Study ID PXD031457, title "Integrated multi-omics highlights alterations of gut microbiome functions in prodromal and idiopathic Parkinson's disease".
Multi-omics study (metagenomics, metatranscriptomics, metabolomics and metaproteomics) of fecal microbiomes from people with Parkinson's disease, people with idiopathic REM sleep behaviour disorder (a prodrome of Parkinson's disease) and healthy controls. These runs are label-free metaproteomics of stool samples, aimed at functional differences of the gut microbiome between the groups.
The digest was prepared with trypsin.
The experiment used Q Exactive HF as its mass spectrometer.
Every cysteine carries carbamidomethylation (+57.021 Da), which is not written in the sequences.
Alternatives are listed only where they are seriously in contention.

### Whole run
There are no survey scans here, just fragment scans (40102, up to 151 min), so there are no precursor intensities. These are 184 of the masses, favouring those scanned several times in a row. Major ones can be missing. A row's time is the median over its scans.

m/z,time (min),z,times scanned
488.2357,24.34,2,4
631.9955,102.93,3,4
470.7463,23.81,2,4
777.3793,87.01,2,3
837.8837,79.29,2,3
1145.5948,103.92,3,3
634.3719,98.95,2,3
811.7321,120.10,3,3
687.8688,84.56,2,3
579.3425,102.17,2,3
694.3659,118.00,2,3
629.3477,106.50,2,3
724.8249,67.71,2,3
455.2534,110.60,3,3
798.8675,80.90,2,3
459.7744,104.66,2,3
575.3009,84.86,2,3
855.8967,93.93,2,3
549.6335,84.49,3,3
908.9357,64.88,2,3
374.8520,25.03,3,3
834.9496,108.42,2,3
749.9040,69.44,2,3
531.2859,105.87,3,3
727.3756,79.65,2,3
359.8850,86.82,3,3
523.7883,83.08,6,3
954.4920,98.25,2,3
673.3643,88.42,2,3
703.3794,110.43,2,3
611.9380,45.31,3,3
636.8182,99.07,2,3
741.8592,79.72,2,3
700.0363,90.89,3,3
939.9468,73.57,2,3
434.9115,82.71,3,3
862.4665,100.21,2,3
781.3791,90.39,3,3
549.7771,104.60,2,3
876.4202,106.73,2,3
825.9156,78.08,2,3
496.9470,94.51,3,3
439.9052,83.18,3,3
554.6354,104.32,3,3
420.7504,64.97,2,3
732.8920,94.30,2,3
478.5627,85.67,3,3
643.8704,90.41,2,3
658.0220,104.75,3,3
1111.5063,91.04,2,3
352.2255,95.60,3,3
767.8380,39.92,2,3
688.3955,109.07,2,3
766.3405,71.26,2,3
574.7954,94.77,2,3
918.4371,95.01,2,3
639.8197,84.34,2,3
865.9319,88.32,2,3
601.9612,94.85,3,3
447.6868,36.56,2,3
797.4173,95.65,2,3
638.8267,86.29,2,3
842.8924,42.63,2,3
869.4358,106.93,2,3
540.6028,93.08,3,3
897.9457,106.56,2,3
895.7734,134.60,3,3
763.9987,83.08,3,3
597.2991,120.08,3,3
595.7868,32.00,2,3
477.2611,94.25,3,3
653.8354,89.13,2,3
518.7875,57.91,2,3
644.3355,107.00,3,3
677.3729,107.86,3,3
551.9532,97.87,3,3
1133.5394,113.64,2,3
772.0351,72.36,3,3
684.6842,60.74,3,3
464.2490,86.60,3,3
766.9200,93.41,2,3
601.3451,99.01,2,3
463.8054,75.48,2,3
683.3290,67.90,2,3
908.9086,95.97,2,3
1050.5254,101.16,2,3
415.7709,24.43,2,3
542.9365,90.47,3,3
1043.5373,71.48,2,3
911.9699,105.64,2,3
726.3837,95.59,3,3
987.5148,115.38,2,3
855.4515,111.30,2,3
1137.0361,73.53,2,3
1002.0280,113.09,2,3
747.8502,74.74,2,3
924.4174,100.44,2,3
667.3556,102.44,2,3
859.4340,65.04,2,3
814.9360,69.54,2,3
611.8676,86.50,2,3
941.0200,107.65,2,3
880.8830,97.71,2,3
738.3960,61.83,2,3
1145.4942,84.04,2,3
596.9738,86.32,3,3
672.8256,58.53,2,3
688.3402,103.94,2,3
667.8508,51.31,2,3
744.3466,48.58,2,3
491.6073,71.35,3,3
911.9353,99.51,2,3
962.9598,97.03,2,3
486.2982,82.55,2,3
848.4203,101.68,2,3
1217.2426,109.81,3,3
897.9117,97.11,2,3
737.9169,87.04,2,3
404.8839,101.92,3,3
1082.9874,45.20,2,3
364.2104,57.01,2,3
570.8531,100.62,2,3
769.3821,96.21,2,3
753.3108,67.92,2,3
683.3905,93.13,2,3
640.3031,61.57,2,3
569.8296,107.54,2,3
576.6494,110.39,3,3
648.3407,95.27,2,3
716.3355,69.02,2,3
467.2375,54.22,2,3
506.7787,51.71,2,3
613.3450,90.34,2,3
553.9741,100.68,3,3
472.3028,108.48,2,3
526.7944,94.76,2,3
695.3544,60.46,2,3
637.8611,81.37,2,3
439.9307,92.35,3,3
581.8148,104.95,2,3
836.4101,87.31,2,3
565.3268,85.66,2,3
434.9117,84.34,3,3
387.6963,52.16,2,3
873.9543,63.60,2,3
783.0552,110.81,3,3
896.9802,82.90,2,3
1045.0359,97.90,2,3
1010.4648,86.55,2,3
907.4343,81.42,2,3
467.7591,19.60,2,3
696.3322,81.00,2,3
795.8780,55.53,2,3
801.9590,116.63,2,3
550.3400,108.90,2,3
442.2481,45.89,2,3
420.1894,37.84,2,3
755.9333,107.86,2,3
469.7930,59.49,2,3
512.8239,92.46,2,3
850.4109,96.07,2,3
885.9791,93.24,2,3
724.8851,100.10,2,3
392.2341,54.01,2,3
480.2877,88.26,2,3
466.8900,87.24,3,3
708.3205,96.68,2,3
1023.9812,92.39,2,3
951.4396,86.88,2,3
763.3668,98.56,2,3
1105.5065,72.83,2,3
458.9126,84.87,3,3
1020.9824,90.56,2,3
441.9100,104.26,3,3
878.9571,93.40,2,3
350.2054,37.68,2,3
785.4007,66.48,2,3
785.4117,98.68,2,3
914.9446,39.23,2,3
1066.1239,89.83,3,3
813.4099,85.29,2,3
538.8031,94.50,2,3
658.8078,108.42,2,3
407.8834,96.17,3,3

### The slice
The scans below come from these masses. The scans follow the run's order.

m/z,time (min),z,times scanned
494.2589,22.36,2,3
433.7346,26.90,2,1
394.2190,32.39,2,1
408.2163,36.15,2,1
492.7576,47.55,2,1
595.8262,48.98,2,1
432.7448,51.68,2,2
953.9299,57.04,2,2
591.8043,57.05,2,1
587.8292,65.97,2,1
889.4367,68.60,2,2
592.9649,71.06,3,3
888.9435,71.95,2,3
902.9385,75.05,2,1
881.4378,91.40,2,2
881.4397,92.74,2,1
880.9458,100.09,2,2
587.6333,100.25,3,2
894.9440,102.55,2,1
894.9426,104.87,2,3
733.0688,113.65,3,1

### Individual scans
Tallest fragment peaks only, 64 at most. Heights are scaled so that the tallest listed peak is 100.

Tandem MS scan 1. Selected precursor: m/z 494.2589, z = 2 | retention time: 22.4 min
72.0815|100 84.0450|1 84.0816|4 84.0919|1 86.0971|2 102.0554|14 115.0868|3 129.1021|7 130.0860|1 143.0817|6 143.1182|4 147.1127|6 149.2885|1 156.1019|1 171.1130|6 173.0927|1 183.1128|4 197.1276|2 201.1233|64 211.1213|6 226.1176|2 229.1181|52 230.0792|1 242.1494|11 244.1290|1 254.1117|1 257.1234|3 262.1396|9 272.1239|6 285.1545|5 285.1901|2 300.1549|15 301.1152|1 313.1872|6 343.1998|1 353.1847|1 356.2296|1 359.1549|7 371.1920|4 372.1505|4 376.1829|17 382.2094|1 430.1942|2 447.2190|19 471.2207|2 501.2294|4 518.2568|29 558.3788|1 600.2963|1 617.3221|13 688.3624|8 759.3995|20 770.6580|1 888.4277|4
Labelled peaks:
147.1127  y_1 +K
262.1396  y_2 +D
376.1829  y_3 +N
447.2190  y_4 +A
518.2568  y_5 +A
617.3221  y_6 +V
688.3624  y_7 +A
759.3995  y_8 +A
229.1181  b_2 +VE
300.1549  b_3 +A
371.1920  b_4 +A
129.1021  y_1-H2O
130.0860  y_1-NH3
244.1290  y_2-H2O
359.1549  y_3-NH3
430.1942  y_4-NH3
501.2294  y_5-NH3
600.2963  y_6-NH3
353.1847  b_4-H2O
201.1233  a_2
343.1998  a_4
115.0868  internal AA-CO
143.0817  internal AA
143.1182  internal AV-CO
171.1130  internal AV
230.0792  internal ND
242.1494  internal AAV
254.1117  internal EAA-H2O
257.1234  internal AAN
272.1239  internal EAA
301.1152  internal AND
313.1872  internal AAVA
372.1505  internal AAND
72.0815  Imm-V
84.0450  Imm-E-H2O
84.0816  Imm-K-NH3
102.0554  Imm-E
Top hit: VEAAVAANDK - high

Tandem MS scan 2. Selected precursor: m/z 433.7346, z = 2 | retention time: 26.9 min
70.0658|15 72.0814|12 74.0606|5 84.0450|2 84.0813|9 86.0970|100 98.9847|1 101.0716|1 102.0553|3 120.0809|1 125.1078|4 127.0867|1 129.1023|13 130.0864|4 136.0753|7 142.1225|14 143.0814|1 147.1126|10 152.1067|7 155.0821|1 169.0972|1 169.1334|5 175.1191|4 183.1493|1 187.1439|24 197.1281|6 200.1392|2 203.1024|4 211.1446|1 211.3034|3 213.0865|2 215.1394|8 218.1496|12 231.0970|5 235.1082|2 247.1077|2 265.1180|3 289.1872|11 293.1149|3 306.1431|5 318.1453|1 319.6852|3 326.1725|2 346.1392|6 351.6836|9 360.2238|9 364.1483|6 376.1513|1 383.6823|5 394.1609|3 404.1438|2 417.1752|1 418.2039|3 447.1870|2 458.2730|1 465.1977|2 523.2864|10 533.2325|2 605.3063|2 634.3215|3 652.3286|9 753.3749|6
Labelled peaks:
147.1126  y_1 +K
218.1496  y_2 +A
289.1872  y_3 +A
360.2238  y_4 +A
523.2864  y_5 +Y
652.3286  y_6 +E
753.3749  y_7 +T
215.1394  b_2 +LT
129.1023  y_1-H2O
130.0864  y_1-NH3
200.1392  y_2-H2O
634.3215  y_6-H2O
197.1281  b_2-H2O
326.1725  b_3-H2O
187.1439  a_2
143.0814  internal AA
203.1024  internal TE-CO
213.0865  internal TE-H2O
231.0970  internal TE
235.1082  internal YA
265.1180  internal EY-CO
293.1149  internal EY
306.1431  internal YAA
346.1392  internal EYA-H2O
364.1483  internal EYA
376.1513  internal TEY-H2O
394.1609  internal TEY
465.1977  internal TEYA
74.0606  Imm-T
84.0450  Imm-E-H2O
84.0813  Imm-K-NH3
86.0970  Imm-L/I
102.0553  Imm-E
136.0753  Imm-Y
Top hit: LTEYAAAK - high

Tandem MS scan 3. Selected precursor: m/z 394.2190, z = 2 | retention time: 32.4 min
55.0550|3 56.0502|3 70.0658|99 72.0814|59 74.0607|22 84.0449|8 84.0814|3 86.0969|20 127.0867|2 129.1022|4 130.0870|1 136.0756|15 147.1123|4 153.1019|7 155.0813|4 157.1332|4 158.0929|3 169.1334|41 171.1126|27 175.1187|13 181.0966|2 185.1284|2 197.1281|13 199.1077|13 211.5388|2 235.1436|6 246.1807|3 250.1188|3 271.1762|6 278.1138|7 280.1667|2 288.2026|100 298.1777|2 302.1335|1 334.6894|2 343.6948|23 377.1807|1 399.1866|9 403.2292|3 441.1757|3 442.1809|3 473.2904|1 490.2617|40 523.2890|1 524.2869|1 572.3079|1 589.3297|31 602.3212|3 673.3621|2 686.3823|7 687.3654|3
Labelled peaks:
175.1187  y_1 +R
288.2026  y_2 +L
403.2292  y_3 +D
490.2617  y_4 +S
589.3297  y_5 +V
686.3823  y_6 +P
343.6948  y_6++
199.1077  b_2 +TP
298.1777  b_3 +V
158.0929  y_1-NH3
271.1762  y_2-NH3
572.3079  y_5-NH3
334.6894  y_6-H2O++
181.0966  b_2-H2O
280.1667  b_3-H2O
74.0607  a_1
171.1126  a_2
169.1334  internal PV-CO
197.1281  internal PV
302.1335  internal VSD
399.1866  internal PVSD
70.0658  Imm-P
72.0814  Imm-V
86.0969  Imm-L/I
Top hit: TPVSDLR - high

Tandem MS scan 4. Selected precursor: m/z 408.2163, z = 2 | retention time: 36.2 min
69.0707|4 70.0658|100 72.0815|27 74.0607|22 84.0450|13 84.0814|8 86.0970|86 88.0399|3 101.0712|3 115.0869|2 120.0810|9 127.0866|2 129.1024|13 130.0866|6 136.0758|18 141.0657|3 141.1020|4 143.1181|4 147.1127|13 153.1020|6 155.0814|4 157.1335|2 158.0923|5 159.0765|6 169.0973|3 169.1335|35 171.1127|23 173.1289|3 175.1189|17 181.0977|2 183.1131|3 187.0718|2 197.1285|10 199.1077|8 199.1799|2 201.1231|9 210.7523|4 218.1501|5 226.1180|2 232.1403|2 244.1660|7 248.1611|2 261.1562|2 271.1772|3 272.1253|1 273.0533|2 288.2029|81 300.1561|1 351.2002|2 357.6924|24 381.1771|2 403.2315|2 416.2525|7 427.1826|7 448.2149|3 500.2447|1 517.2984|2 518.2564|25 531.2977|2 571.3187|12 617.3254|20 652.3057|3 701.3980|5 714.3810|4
Against scan 3, this peptide measures about 27.99 Da heavier. Shared peaks include that scan's b_2, y_1, y_2 and y_3. Shifted by that mass, divided by the ion's charge: that scan's y_4 to 518.2564, y_5 to 617.3254, y_6 to 714.3810, y_6++ to 357.6924.
Labelled peaks:
175.1189  y_1 +R
288.2029  y_2 +L
403.2315  y_3 +D
518.2564  y_4 +S[Formyl]
617.3254  y_5 +V
714.3810  y_6 +P
357.6924  y_6++
199.1077  b_2 +TP
158.0923  y_1-NH3
271.1772  y_2-NH3
500.2447  y_4-H2O
181.0977  b_2-H2O
74.0607  a_1
171.1127  a_2
169.1335  internal PV-CO
197.1285  internal PV
427.1826  internal PVS[Formyl]D
70.0658  Imm-P
72.0815  Imm-V
86.0970  Imm-L/I
88.0399  Imm-D
Top hit: TPVS[Formyl]DLR - fairly high

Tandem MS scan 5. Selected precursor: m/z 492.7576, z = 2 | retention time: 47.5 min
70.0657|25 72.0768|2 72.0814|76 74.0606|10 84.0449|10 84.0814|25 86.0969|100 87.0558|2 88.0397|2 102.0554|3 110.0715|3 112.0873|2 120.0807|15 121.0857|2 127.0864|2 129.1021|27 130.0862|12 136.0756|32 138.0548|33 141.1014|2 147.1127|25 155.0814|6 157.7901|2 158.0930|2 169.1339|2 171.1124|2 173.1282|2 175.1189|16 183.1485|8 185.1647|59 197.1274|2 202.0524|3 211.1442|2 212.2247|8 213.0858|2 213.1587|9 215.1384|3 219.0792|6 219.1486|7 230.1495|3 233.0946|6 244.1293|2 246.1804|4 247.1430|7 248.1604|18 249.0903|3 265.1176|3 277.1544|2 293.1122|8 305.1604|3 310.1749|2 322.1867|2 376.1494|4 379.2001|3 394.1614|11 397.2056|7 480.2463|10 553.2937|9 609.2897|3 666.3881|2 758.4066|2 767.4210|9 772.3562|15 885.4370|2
Labelled peaks:
147.1127  y_1 +K
248.1604  y_2 +T
379.2001  y_3 +M
480.2463  y_4 +T
609.2897  y_5 +E
772.3562  y_6 +Y
885.4370  y_7 +L
213.1587  b_2 +VL
129.1021  y_1-H2O
130.0862  y_1-NH3
230.1495  y_2-H2O
185.1647  a_2
233.0946  internal TM
265.1176  internal YE-CO
277.1544  internal LY
293.1122  internal YE
376.1494  internal YET-H2O
394.1614  internal YET
72.0814  Imm-V
74.0606  Imm-T
84.0449  Imm-E-H2O
84.0814  Imm-K-NH3
86.0969  Imm-L/I
102.0554  Imm-E
136.0756  Imm-Y
Top hit: VLYETMTK - high

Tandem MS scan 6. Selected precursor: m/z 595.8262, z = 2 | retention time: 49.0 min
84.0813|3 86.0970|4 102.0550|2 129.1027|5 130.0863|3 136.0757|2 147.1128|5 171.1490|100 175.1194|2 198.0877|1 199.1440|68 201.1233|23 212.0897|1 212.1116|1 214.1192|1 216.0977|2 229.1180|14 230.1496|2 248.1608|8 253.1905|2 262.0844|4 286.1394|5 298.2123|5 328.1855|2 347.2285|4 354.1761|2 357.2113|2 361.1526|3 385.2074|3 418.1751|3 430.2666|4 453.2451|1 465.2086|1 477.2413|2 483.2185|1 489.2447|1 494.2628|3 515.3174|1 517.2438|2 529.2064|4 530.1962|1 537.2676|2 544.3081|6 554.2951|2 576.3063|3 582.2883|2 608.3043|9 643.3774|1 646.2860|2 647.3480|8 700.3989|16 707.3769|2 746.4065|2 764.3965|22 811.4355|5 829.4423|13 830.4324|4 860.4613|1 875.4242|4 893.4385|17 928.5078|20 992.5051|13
Labelled peaks:
147.1128  y_1 +K
248.1608  y_2 +T
347.2285  y_3 +V
494.2628  y_4 +M[Oxidation]
608.3043  y_5 +N
707.3769  y_6 +V
764.3965  y_7 +G
893.4385  y_8 +E
992.5051  y_9 +V
199.1440  b_2 +VV
298.2123  b_3 +V
129.1027  y_1-H2O
130.0863  y_1-NH3
230.1496  y_2-H2O
430.2666  y_4-CH4SO
477.2413  y_4-NH3
544.3081  y_5-CH4SO
643.3774  y_6-CH4SO
700.3989  y_7-CH4SO
829.4423  y_8-CH4SO
875.4242  y_8-H2O
928.5078  y_9-CH4SO
171.1490  a_2
201.1233  internal VT
214.1192  internal VN
229.1180  internal VE
262.0844  internal NM[Oxidation]
286.1394  internal VEG
328.1855  internal VVE
361.1526  internal VNM[Oxidation]
385.2074  internal VVEG
418.1751  internal GVNM[Oxidation]
84.0813  Imm-K-NH3
102.0550  Imm-E
Top hit: VVVEGVNM[Oxidation]VTK - high

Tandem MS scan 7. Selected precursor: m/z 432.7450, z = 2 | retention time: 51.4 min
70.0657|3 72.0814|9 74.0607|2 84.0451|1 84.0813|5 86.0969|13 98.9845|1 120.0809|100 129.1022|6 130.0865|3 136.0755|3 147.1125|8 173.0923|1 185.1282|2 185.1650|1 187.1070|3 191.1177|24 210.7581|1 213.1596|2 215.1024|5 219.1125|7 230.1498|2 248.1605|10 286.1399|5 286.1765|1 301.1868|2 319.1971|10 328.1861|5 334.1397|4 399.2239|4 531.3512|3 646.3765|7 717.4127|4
Labelled peaks:
147.1125  y_1 +K
248.1605  y_2 +T
319.1971  y_3 +A
531.3512  y_5 +VI
646.3765  y_6 +D
717.4127  y_7 +A
219.1125  b_2 +FA
334.1397  b_3 +D
129.1022  y_1-H2O
130.0865  y_1-NH3
230.1498  y_2-H2O
301.1868  y_3-H2O
191.1177  a_2
173.0923  internal AT
185.1282  internal IA
185.1650  internal VI-CO
187.1070  internal DV-CO
213.1596  internal VI
215.1024  internal DV
286.1399  internal ADV
286.1765  internal IAT
328.1861  internal DVI
399.2239  internal ADVI
72.0814  Imm-V
74.0607  Imm-T
84.0813  Imm-K-NH3
86.0969  Imm-L/I
120.0809  Imm-F
Top hit: FADVIATK - high

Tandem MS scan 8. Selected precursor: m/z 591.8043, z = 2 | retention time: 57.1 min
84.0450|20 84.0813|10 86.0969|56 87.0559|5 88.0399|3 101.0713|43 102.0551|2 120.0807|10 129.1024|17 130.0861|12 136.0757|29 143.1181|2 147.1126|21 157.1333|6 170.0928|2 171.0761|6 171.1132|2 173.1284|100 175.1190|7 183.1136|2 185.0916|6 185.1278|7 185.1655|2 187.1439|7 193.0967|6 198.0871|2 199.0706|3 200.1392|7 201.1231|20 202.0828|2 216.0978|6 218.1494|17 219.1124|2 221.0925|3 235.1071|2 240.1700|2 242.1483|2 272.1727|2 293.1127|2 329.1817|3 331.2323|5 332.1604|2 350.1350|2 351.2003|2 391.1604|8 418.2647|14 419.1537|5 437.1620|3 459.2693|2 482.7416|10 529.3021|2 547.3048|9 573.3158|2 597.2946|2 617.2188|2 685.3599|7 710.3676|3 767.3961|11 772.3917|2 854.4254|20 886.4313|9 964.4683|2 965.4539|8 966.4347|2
Labelled peaks:
147.1126  y_1 +K
218.1494  y_2 +A
331.2323  y_3 +L
418.2647  y_4 +S
547.3048  y_5 +E
710.3676  y_6 +Y
767.3961  y_7 +G
854.4254  y_8 +S
201.1231  b_2 +SL
329.1817  b_3 +Q
965.4539  b_9
129.1024  y_1-H2O
130.0861  y_1-NH3
200.1392  y_2-H2O
529.3021  y_5-H2O
964.4683  y_9-H2O
482.7416  y_9-H2O++
183.1136  b_2-H2O
173.1284  a_2
157.1333  internal LA-CO
185.1278  internal LA
193.0967  internal GY-CO
198.0871  internal QS-H2O
216.0978  internal QS
221.0925  internal GY
242.1483  internal LQ
293.1127  internal YE
350.1350  internal GYE
84.0450  Imm-E-H2O
84.0813  Imm-K-NH3
86.0969  Imm-L/I
101.0713  Imm-Q
102.0551  Imm-E
136.0757  Imm-Y
Top hit: SLQSGYESLAK - low; or SLQSGYESIAK - low

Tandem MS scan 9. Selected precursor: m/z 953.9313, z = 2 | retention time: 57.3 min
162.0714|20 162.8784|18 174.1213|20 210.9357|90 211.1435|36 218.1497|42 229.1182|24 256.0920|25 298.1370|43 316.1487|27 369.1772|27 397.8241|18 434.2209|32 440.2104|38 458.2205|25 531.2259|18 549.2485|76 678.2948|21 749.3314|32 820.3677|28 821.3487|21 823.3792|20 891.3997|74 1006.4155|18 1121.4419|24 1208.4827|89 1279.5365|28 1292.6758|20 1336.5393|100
Labelled peaks:
218.1497  y_2 +AK
434.2209  y_4 +TD
549.2485  y_5 +D
678.2948  y_6 +E
749.3314  y_7 +A
820.3677  y_8 +A
891.3997  y_9 +A
1006.4155  y_10 +D
1121.4419  y_11 +D
1208.4827  y_12 +S
1279.5365  y_13 +A
1336.5393  y_14 +G
458.2205  b_5
316.1487  y_3-NH3
440.2104  b_5-H2O
229.1182  internal ID
Top hit: AAIDSLGASDDAAAEDTDAK - high

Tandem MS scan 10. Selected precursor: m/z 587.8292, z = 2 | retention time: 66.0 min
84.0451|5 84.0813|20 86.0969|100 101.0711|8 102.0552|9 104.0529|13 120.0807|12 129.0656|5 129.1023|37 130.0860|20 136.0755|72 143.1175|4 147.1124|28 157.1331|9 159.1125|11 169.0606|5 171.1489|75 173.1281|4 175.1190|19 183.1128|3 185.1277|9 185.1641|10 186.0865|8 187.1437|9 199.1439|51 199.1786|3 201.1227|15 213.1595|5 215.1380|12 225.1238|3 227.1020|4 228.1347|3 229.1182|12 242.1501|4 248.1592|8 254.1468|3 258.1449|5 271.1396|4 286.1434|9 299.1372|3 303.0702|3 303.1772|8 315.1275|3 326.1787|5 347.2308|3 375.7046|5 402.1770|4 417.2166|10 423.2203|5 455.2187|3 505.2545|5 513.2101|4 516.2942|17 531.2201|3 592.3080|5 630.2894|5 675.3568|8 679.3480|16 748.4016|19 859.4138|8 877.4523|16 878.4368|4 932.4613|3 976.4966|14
Against scan 6, this peptide measures about 15.99 Da lighter. The peaks in common include scan 6's b_2, y_1, y_2 and y_3. Moved by the same mass: scan 6's y_5 to 592.3080, y_7 to 748.4016, y_8 to 877.4523, y_9 to 976.4966.
Labelled peaks:
147.1124  y_1 +K
248.1592  y_2 +T
347.2308  y_3 +V
592.3080  y_5 +NM
748.4016  y_7 +GV
877.4523  y_8 +E
976.4966  y_9 +V
199.1439  b_2 +VV
129.1023  y_1-H2O
130.0860  y_1-NH3
171.1489  a_2
271.1396  internal GVN
402.1770  internal GVNM
84.0451  Imm-E-H2O
84.0813  Imm-K-NH3
102.0552  Imm-E
104.0529  Imm-M
Top hit: VVVEGVNMVTK - high

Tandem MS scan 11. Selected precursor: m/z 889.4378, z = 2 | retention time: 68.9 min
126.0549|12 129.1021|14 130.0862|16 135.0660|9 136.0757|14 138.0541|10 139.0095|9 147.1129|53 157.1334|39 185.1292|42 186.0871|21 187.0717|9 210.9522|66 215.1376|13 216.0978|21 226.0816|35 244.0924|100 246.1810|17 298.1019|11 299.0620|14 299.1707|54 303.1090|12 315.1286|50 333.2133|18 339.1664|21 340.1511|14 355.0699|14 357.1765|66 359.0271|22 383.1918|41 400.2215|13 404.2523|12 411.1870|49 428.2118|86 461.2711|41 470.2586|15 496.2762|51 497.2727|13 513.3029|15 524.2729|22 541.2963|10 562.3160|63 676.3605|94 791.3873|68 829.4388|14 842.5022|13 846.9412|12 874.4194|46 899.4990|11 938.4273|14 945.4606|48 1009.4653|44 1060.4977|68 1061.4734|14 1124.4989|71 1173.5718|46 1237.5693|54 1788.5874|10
Labelled peaks:
147.1129  y_1 +K
246.1810  y_2 +V
333.2133  y_3 +S
404.2523  y_4 +A
461.2711  y_5 +G
562.3160  y_6 +T
676.3605  y_7 +N
791.3873  y_8 +N[Deamidated]
938.4273  y_9 +M[Oxidation]
1009.4653  y_10 +A
1124.4989  y_11 +D
1237.5693  y_12 +L
185.1292  b_2 +LA
299.1707  b_3 +N
428.2118  b_4 +E
541.2963  b_5 +L
129.1021  y_1-H2O
130.0862  y_1-NH3
874.4194  y_9-CH4SO
945.4606  y_10-CH4SO
1173.5718  y_12-CH4SO
411.1870  b_4-NH3
524.2729  b_5-NH3
157.1334  a_2
400.2215  a_4
513.3029  a_5
186.0871  internal AN
187.0717  internal DA
216.0978  internal NT
226.0816  internal NE-H2O
244.0924  internal NE
315.1286  internal ANE
339.1664  internal NEL-H2O
357.1765  internal NEL
470.2586  internal NELL
Top hit: LANELLDAM[Oxidation]N[Deamidated]NTGASVK - fairly high; or LANELLDAM[Oxidation]NN[Deamidated]TGASVK - very low

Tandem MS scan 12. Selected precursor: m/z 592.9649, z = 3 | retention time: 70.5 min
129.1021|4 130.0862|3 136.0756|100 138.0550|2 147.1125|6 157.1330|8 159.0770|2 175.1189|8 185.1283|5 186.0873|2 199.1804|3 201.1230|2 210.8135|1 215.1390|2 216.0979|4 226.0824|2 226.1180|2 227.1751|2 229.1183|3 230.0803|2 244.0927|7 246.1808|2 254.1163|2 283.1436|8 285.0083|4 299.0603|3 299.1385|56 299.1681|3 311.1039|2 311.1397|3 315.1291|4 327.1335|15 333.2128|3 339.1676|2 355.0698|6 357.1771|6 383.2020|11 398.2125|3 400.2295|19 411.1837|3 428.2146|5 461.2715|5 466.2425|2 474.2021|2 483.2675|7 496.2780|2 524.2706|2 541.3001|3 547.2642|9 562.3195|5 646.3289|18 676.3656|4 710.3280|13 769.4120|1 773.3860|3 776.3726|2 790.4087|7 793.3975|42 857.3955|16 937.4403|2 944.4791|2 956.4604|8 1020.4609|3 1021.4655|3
Against scan 11, the neutral mass is about 0.99 Da lighter. Shared peaks include that scan's b_4, b_5, y_1, y_2, y_3, y_5, y_6 and y_7. Moved by the same mass: scan 11's y_8 to 790.4087, y_9 to 937.4403.
Labelled peaks:
147.1125  y_1 +K
246.1808  y_2 +V
333.2128  y_3 +S
461.2715  y_5 +GA
562.3195  y_6 +T
676.3656  y_7 +N
790.4087  y_8 +N
937.4403  y_9 +M[Oxidation]
185.1283  b_2 +LA
299.1681  b_3 +N
428.2146  b_4 +E
541.3001  b_5 +L
769.4120  b_7 +LD
129.1021  y_1-H2O
130.0862  y_1-NH3
773.3860  y_8-NH3
944.4791  y_10-CH4SO
411.1837  b_4-NH3
524.2706  b_5-NH3
157.1330  a_2
Top hit: LANELLDAM[Oxidation]NNTGASVK - fairly high

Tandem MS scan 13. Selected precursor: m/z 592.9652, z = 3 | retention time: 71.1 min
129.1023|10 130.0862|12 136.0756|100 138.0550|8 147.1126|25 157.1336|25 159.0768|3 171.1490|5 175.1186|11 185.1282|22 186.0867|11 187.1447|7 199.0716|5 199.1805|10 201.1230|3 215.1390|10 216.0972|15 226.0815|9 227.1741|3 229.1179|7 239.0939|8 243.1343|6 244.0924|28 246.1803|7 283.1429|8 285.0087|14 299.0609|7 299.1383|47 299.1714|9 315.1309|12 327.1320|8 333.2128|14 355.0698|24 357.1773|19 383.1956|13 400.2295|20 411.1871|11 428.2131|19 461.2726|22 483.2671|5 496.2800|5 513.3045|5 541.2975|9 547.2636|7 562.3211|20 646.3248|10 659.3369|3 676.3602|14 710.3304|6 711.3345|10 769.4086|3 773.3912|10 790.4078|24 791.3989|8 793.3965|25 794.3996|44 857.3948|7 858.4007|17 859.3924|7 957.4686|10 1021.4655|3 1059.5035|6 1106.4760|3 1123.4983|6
Same precursor as scan 12. Recurring here: scan 12's b_7, y_1, y_2, y_3, y_5, y_6, y_7 and y_8.
Labelled peaks:
147.1126  y_1 +K
246.1803  y_2 +V
333.2128  y_3 +S
461.2726  y_5 +GA
562.3211  y_6 +T
676.3602  y_7 +N
790.4078  y_8 +N
1123.4983  y_11 +DAM[Oxidation]
185.1282  b_2 +LA
299.1714  b_3 +N
428.2131  b_4 +E
541.2975  b_5 +L
769.4086  b_7 +LD
129.1023  y_1-H2O
130.0862  y_1-NH3
659.3369  y_7-NH3
1059.5035  y_11-CH4SO
1106.4760  y_11-NH3
411.1871  b_4-NH3
157.1336  a_2
513.3045  a_5
216.0972  internal GAS
315.1309  internal ANE
357.1773  internal NEL
Top hit: LANELLDAM[Oxidation]NNTGASVK - high

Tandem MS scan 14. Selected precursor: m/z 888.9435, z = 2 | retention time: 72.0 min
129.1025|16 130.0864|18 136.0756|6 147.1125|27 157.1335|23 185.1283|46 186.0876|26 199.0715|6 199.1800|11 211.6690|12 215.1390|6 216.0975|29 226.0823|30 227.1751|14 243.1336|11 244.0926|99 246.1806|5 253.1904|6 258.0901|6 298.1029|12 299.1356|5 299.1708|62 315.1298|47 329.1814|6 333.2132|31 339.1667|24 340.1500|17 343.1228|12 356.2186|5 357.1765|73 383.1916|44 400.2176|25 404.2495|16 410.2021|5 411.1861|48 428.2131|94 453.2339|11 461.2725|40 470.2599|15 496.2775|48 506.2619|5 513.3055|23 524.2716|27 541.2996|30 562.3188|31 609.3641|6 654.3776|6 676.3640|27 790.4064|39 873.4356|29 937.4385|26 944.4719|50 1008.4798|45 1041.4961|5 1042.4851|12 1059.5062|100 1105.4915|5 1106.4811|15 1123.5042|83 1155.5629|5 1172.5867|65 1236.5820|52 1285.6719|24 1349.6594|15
The same neutral mass as scan 12, in a different charge state. Shared peaks include scan 12's y_1, y_2, y_3, y_5, y_6, y_7, y_8 and y_9.
Labelled peaks:
147.1125  y_1 +K
246.1806  y_2 +V
333.2132  y_3 +S
404.2495  y_4 +A
461.2725  y_5 +G
562.3188  y_6 +T
676.3640  y_7 +N
790.4064  y_8 +N
937.4385  y_9 +M[Oxidation]
1008.4798  y_10 +A
1123.5042  y_11 +D
1236.5820  y_12 +L
1349.6594  y_13 +L
185.1283  b_2 +LA
299.1708  b_3 +N
428.2131  b_4 +E
541.2996  b_5 +L
654.3776  b_6 +L
129.1025  y_1-H2O
130.0864  y_1-NH3
873.4356  y_9-CH4SO
944.4719  y_10-CH4SO
1059.5062  y_11-CH4SO
1105.4915  y_11-H2O
1106.4811  y_11-NH3
1172.5867  y_12-CH4SO
1285.6719  y_13-CH4SO
410.2021  b_4-H2O
411.1861  b_4-NH3
524.2716  b_5-NH3
157.1335  a_2
400.2176  a_4
513.3055  a_5
186.0876  internal AN
199.1800  internal LL-CO
215.1390  internal EL-CO
216.0975  internal NT
226.0823  internal NE-H2O
227.1751  internal LL
243.1336  internal EL
244.0926  internal NE
315.1298  internal ANE
339.1667  internal NEL-H2O
356.2186  internal ELL
357.1765  internal NEL
470.2599  internal NELL
Top hit: LANELLDAM[Oxidation]NNTGASVK - high

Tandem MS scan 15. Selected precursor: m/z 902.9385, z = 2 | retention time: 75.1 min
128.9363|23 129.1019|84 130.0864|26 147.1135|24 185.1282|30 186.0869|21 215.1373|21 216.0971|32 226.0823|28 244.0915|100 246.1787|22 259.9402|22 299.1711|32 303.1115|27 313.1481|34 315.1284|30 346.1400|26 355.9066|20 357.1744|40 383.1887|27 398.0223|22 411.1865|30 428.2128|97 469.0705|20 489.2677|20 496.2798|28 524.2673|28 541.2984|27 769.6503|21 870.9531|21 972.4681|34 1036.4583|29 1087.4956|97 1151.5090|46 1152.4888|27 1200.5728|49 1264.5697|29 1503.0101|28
Against scan 13, the neutral mass is about 27.99 Da heavier. The peaks in common include scan 13's b_2, b_3, b_4, b_5, y_1 and y_2. Shifted by that mass: scan 13's y_5 to 489.2677, y_11 to 1151.5090.
Labelled peaks:
147.1135  y_1 +K
246.1787  y_2 +V
489.2677  y_5 +GAS[Formyl]
1036.4583  y_10
1151.5090  y_11 +D
1264.5697  y_12 +L
185.1282  b_2 +LA
299.1711  b_3 +N
428.2128  b_4 +E
541.2984  b_5 +L
129.1019  y_1-H2O
130.0864  y_1-NH3
972.4681  y_10-CH4SO
1087.4956  y_11-CH4SO
411.1865  b_4-NH3
524.2673  b_5-NH3
226.0823  internal GAS[Formyl]-H2O
244.0915  internal GAS[Formyl]
315.1284  internal ANE
357.1744  internal NEL
Top hit: LANELLDAM[Oxidation]NNTGAS[Formyl]VK - medium

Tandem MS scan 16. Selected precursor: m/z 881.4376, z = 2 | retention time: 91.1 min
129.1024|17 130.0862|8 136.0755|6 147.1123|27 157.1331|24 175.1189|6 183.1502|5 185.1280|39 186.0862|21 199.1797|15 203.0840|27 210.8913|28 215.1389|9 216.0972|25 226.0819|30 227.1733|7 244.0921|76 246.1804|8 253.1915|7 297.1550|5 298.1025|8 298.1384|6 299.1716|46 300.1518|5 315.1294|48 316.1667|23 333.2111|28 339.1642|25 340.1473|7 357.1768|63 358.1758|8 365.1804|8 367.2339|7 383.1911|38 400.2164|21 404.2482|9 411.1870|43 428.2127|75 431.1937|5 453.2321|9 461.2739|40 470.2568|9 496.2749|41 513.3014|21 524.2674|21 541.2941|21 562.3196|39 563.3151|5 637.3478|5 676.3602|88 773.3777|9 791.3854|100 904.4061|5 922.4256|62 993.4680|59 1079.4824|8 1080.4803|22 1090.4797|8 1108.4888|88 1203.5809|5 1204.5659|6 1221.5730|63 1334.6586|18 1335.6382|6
Relative to scan 11, this peptide measures about 16.00 Da lighter. The peaks in common include scan 11's y_1, y_2, y_3, y_4, y_5, y_6, y_7 and y_8. Shifted by that mass: that scan's y_9 to 922.4256, y_10 to 993.4680, y_11 to 1108.4888, y_12 to 1221.5730.
Labelled peaks:
147.1123  y_1 +K
246.1804  y_2 +V
333.2111  y_3 +S
404.2482  y_4 +A
461.2739  y_5 +G
562.3196  y_6 +T
676.3602  y_7 +N
791.3854  y_8 +N[Deamidated]
922.4256  y_9 +M
993.4680  y_10 +A
1108.4888  y_11 +D
1221.5730  y_12 +L
1334.6586  y_13 +L
185.1280  b_2 +LA
299.1716  b_3 +N
428.2127  b_4 +E
541.2941  b_5 +L
129.1024  y_1-H2O
130.0862  y_1-NH3
773.3777  y_8-H2O
1090.4797  y_11-H2O
411.1870  b_4-NH3
524.2674  b_5-NH3
637.3478  b_6-NH3
157.1331  a_2
400.2164  a_4
513.3014  a_5
186.0862  internal AN
199.1797  internal LL-CO
203.0840  internal AM
216.0972  internal NT
226.0819  internal NE-H2O
227.1733  internal LL
244.0921  internal NE
300.1518  internal LDA
315.1294  internal ANE
339.1642  internal NEL-H2O
357.1768  internal NEL
431.1937  internal LDAM
470.2568  internal NELL
Top hit: LANELLDAMN[Deamidated]NTGASVK - fairly high

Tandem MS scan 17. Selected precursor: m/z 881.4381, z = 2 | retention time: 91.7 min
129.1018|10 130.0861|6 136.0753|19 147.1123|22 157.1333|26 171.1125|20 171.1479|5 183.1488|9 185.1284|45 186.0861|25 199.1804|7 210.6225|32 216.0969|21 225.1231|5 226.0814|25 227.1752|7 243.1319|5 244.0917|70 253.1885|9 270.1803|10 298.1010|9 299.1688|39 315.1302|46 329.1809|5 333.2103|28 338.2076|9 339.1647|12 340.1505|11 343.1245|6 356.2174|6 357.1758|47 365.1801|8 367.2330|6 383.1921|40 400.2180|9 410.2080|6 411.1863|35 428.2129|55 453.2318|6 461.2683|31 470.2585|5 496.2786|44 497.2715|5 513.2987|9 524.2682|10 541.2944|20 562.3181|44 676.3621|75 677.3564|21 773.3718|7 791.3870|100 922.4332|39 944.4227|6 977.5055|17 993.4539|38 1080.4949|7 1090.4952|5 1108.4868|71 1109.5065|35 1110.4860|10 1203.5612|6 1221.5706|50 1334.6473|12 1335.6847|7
Same precursor as scan 16. The peaks in common include that scan's y_6, y_7, y_8, y_9, y_10, y_11, y_12 and y_13.
Labelled peaks:
147.1123  y_1 +K
333.2103  y_3 +SV
461.2683  y_5 +GA
562.3181  y_6 +T
676.3621  y_7 +N
791.3870  y_8 +N[Deamidated]
922.4332  y_9 +M
993.4539  y_10 +A
1108.4868  y_11 +D
1221.5706  y_12 +L
1334.6473  y_13 +L
185.1284  b_2 +LA
299.1688  b_3 +N
428.2129  b_4 +E
541.2944  b_5 +L
129.1018  y_1-H2O
130.0861  y_1-NH3
773.3718  y_8-H2O
1090.4952  y_11-H2O
1203.5612  y_12-H2O
410.2080  b_4-H2O
411.1863  b_4-NH3
524.2682  b_5-NH3
157.1333  a_2
400.2180  a_4
513.2987  a_5
186.0861  internal AN
199.1804  internal LL-CO
216.0969  internal NT
225.1231  internal EL-H2O
226.0814  internal NE-H2O
227.1752  internal LL
243.1319  internal EL
244.0917  internal NE
315.1302  internal ANE
338.2076  internal ELL-H2O
339.1647  internal NEL-H2O
356.2174  internal ELL
357.1758  internal NEL
470.2585  internal NELL
Top hit: LANELLDAMN[Deamidated]NTGASVK - fairly high; or LANELLDAMNN[Deamidated]TGASVK - very low

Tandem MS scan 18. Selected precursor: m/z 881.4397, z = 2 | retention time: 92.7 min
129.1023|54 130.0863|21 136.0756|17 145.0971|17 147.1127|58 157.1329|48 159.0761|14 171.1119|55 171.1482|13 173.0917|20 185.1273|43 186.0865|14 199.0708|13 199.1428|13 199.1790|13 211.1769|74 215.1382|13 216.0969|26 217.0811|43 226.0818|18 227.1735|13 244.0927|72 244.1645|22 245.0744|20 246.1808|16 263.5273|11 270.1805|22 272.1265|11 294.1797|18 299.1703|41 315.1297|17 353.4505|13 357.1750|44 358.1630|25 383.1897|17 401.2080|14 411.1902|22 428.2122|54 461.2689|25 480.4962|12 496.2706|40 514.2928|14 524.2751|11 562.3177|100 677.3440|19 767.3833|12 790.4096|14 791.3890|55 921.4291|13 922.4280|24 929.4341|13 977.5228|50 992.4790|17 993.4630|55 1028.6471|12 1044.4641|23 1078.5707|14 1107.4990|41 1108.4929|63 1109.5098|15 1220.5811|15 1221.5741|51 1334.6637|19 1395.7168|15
Same precursor as scan 17. A modification may sit on another residue here, which would move the fragments between the two sites. Shared peaks include scan 17's y_5, y_6, y_8, y_9, y_10, y_11, y_12 and y_13.
Labelled peaks:
147.1127  y_1 +K
246.1808  y_2 +V
461.2689  y_5 +GAS
562.3177  y_6 +T
677.3440  y_7 +N[Deamidated]
791.3890  y_8 +N
922.4280  y_9 +M
993.4630  y_10 +A
1108.4929  y_11 +D
1221.5741  y_12 +L
1334.6637  y_13 +L
185.1273  b_2 +LA
299.1703  b_3 +N
428.2122  b_4 +E
129.1023  y_1-H2O
130.0863  y_1-NH3
411.1902  b_4-NH3
524.2751  b_5-NH3
157.1329  a_2
159.0761  internal TG
186.0865  internal AN
199.0708  internal N[Deamidated]T-H2O
199.1790  internal LL-CO
216.0969  internal GAS
217.0811  internal N[Deamidated]T
226.0818  internal NE-H2O
227.1735  internal LL
244.0927  internal NE
315.1297  internal ANE
357.1750  internal NEL
Top hit: LANELLDAMNN[Deamidated]TGASVK - high

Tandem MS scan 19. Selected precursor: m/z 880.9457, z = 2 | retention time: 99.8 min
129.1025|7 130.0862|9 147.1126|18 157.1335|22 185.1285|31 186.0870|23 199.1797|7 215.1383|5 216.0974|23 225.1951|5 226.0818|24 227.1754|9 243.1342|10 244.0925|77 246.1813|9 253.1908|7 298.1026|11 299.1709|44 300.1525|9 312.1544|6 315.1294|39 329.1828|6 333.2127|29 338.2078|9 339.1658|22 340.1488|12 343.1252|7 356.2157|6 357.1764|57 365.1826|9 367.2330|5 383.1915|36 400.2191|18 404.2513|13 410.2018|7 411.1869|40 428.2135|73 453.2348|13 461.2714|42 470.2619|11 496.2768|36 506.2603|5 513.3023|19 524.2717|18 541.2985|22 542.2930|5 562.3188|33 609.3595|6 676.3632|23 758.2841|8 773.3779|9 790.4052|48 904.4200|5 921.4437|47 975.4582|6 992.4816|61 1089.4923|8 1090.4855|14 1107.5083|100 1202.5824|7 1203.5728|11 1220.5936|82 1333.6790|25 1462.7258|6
Compared with scan 16, the neutral mass is about 0.98 Da lighter. Shared peaks include scan 16's b_5, y_1, y_2, y_3, y_4, y_5, y_6 and y_7. Moved by the same mass: scan 16's y_8 to 790.4052, y_9 to 921.4437, y_10 to 992.4816, y_11 to 1107.5083, y_12 to 1220.5936.
Labelled peaks:
147.1126  y_1 +K
246.1813  y_2 +V
333.2127  y_3 +S
404.2513  y_4 +A
461.2714  y_5 +G
562.3188  y_6 +T
676.3632  y_7 +N
790.4052  y_8 +N
921.4437  y_9 +M
992.4816  y_10 +A
1107.5083  y_11 +D
1220.5936  y_12 +L
1333.6790  y_13 +L
1462.7258  y_14 +E
185.1285  b_2 +LA
299.1709  b_3 +N
428.2135  b_4 +E
541.2985  b_5 +L
129.1025  y_1-H2O
130.0862  y_1-NH3
773.3779  y_8-NH3
904.4200  y_9-NH3
975.4582  y_10-NH3
1089.4923  y_11-H2O
1090.4855  y_11-NH3
1202.5824  y_12-H2O
1203.5728  y_12-NH3
410.2018  b_4-H2O
411.1869  b_4-NH3
524.2717  b_5-NH3
157.1335  a_2
400.2191  a_4
513.3023  a_5
186.0870  internal AN
199.1797  internal LL-CO
215.1383  internal EL-CO
216.0974  internal NT
226.0818  internal NE-H2O
227.1754  internal LL
243.1342  internal EL
244.0925  internal NE
300.1525  internal LDA
315.1294  internal ANE
338.2078  internal ELL-H2O
339.1658  internal NEL-H2O
356.2157  internal ELL
357.1764  internal NEL
470.2619  internal NELL
Top hit: LANELLDAMNNTGASVK - high

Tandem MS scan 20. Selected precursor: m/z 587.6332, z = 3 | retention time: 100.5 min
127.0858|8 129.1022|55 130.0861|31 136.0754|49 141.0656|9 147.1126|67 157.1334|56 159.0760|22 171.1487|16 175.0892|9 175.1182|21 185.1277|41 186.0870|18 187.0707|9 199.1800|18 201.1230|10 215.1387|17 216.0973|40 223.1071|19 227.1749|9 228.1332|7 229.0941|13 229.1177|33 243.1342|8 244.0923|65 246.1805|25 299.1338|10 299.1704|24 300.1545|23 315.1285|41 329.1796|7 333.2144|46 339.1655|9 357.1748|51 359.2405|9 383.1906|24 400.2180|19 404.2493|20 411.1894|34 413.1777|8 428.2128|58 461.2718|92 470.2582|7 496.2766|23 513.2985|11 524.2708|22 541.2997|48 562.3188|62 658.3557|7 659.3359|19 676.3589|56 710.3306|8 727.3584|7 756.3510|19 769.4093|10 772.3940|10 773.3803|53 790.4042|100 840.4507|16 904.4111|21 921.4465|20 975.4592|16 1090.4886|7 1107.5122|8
Same neutral mass as scan 19, in a different charge state. Recurring here: scan 19's y_3, y_4, y_5, y_6, y_7, y_8, y_9 and y_11.
Labelled peaks:
147.1126  y_1 +K
246.1805  y_2 +V
333.2144  y_3 +S
404.2493  y_4 +A
461.2718  y_5 +G
562.3188  y_6 +T
676.3589  y_7 +N
790.4042  y_8 +N
921.4465  y_9 +M
1107.5122  y_11 +DA
185.1277  b_2 +LA
299.1704  b_3 +N
428.2128  b_4 +E
541.2997  b_5 +L
769.4093  b_7 +LD
840.4507  b_8 +A
129.1022  y_1-H2O
130.0861  y_1-NH3
658.3557  y_7-H2O
659.3359  y_7-NH3
772.3940  y_8-H2O
773.3803  y_8-NH3
904.4111  y_9-NH3
975.4592  y_10-NH3
1090.4886  y_11-NH3
411.1894  b_4-NH3
524.2708  b_5-NH3
157.1334  a_2
400.2180  a_4
513.2985  a_5
141.0656  internal TG-H2O
159.0760  internal TG
186.0870  internal AN
187.0707  internal DA
199.1800  internal LL-CO
201.1230  internal LD-CO
215.1387  internal EL-CO
216.0973  internal NT
227.1749  internal LL
229.0941  internal NN
229.1177  internal LD
243.1342  internal EL
244.0923  internal NE
300.1545  internal LDA
315.1285  internal ANE
339.1655  internal NEL-H2O
357.1748  internal NEL
470.2582  internal NELL
Top hit: LANELLDAMNNTGASVK - high

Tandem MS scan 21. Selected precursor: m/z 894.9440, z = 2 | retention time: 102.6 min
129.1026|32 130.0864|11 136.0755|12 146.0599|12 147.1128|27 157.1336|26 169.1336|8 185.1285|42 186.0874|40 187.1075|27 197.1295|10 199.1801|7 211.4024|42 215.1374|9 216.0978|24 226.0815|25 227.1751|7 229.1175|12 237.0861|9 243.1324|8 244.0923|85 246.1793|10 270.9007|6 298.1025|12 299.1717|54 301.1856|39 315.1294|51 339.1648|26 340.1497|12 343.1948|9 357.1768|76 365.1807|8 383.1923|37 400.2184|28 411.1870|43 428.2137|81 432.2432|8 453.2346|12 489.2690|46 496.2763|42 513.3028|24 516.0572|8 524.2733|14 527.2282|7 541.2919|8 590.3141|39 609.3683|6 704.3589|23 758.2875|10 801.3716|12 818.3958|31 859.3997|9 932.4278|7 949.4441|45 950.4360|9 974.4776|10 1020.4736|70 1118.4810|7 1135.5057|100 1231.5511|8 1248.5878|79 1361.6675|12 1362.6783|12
Relative to scan 20, the neutral mass is about 28.00 Da heavier. The peaks in common include that scan's b_2, b_3, b_4, b_5, y_1 and y_2. Moved by the same mass: that scan's y_4 to 432.2432, y_5 to 489.2690, y_6 to 590.3141, y_7 to 704.3589, y_8 to 818.3958.
Labelled peaks:
147.1128  y_1 +K
246.1793  y_2 +V
432.2432  y_4 +AS[Formyl]
489.2690  y_5 +G
590.3141  y_6 +T
704.3589  y_7 +N
818.3958  y_8 +N
949.4441  y_9 +M
1020.4736  y_10 +A
1135.5057  y_11 +D
1248.5878  y_12 +L
1361.6675  y_13 +L
185.1285  b_2 +LA
299.1717  b_3 +N
428.2137  b_4 +E
541.2919  b_5 +L
129.1026  y_1-H2O
130.0864  y_1-NH3
343.1948  y_3-H2O
801.3716  y_8-NH3
932.4278  y_9-NH3
1118.4810  y_11-NH3
1231.5511  y_12-NH3
411.1870  b_4-NH3
524.2733  b_5-NH3
157.1336  a_2
400.2184  a_4
513.3028  a_5
186.0874  internal AN
199.1801  internal LL-CO
215.1374  internal EL-CO
216.0978  internal NT
226.0815  internal NE-H2O
227.1751  internal LL
229.1175  internal LD
243.1324  internal EL
244.0923  internal NE
315.1294  internal ANE
339.1648  internal NEL-H2O
357.1768  internal NEL
1362.6783  y_13 M+1
Top hit: LANELLDAMNNTGAS[Formyl]VK - fairly high

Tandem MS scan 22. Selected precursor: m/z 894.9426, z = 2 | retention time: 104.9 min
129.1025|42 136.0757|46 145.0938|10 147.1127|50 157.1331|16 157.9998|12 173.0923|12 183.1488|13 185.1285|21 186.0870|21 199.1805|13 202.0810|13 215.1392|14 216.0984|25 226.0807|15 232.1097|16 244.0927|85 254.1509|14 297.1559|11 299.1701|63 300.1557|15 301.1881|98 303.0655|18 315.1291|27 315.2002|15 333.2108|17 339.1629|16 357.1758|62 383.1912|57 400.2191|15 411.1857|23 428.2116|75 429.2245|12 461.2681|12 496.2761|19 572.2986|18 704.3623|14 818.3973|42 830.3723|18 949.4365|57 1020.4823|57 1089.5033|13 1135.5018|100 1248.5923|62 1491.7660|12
Same precursor as scan 21, but 2 min later. A modification may sit on another residue here, which would move the fragments between the two sites. Recurring here: scan 21's b_4, y_1, y_7, y_8, y_9, y_10, y_11 and y_12.
Labelled peaks:
147.1127  y_1 +K
333.2108  y_3 +SV
461.2681  y_5 +GA
704.3623  y_7 +NT[Formyl]
818.3973  y_8 +N
949.4365  y_9 +M
1020.4823  y_10 +A
1135.5018  y_11 +D
1248.5923  y_12 +L
185.1285  b_2 +LA
299.1701  b_3 +N
428.2116  b_4 +E
129.1025  y_1-H2O
315.2002  y_3-H2O
572.2986  y_6-H2O
411.1857  b_4-NH3
157.1331  a_2
400.2191  a_4
186.0870  internal AN
216.0984  internal GAS
226.0807  internal NE-H2O
244.0927  internal NE
300.1557  internal LDA
315.1291  internal ANE
339.1629  internal NEL-H2O
357.1758  internal NEL
Top hit: LANELLDAMNNT[Formyl]GASVK - fairly high

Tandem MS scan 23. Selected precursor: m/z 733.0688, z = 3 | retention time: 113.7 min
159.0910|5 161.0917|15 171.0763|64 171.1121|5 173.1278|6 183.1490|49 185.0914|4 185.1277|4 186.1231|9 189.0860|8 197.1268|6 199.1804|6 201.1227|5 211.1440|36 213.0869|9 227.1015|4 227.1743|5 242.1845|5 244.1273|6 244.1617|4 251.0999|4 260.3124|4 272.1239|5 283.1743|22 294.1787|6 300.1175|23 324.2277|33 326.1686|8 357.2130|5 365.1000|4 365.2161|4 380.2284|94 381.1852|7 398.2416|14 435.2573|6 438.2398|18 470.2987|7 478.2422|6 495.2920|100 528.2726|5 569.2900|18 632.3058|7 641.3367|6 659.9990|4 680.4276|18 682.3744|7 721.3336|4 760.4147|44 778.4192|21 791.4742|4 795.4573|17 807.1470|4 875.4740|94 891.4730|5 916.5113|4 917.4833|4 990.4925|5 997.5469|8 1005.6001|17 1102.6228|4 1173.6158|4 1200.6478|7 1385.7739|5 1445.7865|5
Labelled peaks:
244.1617  y_2 +KP
398.2416  y_4 +PG
495.2920  y_5 +P
778.4192  y_7 +PW
875.4740  y_8 +P
438.2398  y_8++
990.4925  y_9 +D
1200.6478  y_11 +PI
189.0860  b_2 +ST
528.2726  b_5 +EPI
641.3367  b_6 +L
997.5469  b_9 +IKD
283.1743  y_3-H2O
380.2284  y_4-H2O
171.0763  b_2-H2O
300.1175  b_3-H2O
891.4730  b_16-H2O++
161.0917  a_2
183.1490  internal PI-CO
185.0914  internal DP-CO
186.1231  internal GK
199.1804  internal IL-CO
211.1440  internal PI
213.0869  internal DP
227.1015  internal EP
227.1743  internal IL
242.1845  internal IK
244.1273  internal KD
324.2277  internal PIL
326.1686  internal DPI
357.2130  internal IKD
478.2422  internal PPWP
680.4276  internal PILIKD
159.0910  Imm-W
Top hit: STEPILIKDPIDPPWPPGKP - fairly high

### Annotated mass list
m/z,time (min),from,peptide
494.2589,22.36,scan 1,VEAAVAANDK
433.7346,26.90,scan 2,LTEYAAAK
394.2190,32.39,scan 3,TPVSDLR
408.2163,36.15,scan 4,TPVS[Formyl]DLR
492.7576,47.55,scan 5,VLYETMTK
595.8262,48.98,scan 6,VVVEGVNM[Oxidation]VTK
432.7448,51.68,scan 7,FADVIATK
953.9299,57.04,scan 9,AAIDSLGASDDAAAEDTDAK
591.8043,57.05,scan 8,SLQSGYESLAK (I or L uncertain)
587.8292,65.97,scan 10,VVVEGVNMVTK
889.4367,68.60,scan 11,LANELLDAM[Oxidation]N[Deamidated]NTGASVK (site uncertain)
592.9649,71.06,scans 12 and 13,LANELLDAM[Oxidation]NNTGASVK
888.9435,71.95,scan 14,LANELLDAM[Oxidation]NNTGASVK
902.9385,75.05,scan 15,LANELLDAM[Oxidation]NNTGAS[Formyl]VK (uncertain)
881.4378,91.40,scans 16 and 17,LANELLDAMN[Deamidated]NTGASVK
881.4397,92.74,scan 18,LANELLDAMNN[Deamidated]TGASVK
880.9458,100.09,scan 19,LANELLDAMNNTGASVK
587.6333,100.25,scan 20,LANELLDAMNNTGASVK
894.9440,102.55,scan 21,LANELLDAMNNTGAS[Formyl]VK
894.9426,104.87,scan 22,LANELLDAMNNT[Formyl]GASVK
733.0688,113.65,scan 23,STEPILIKDPIDPPWPPGKP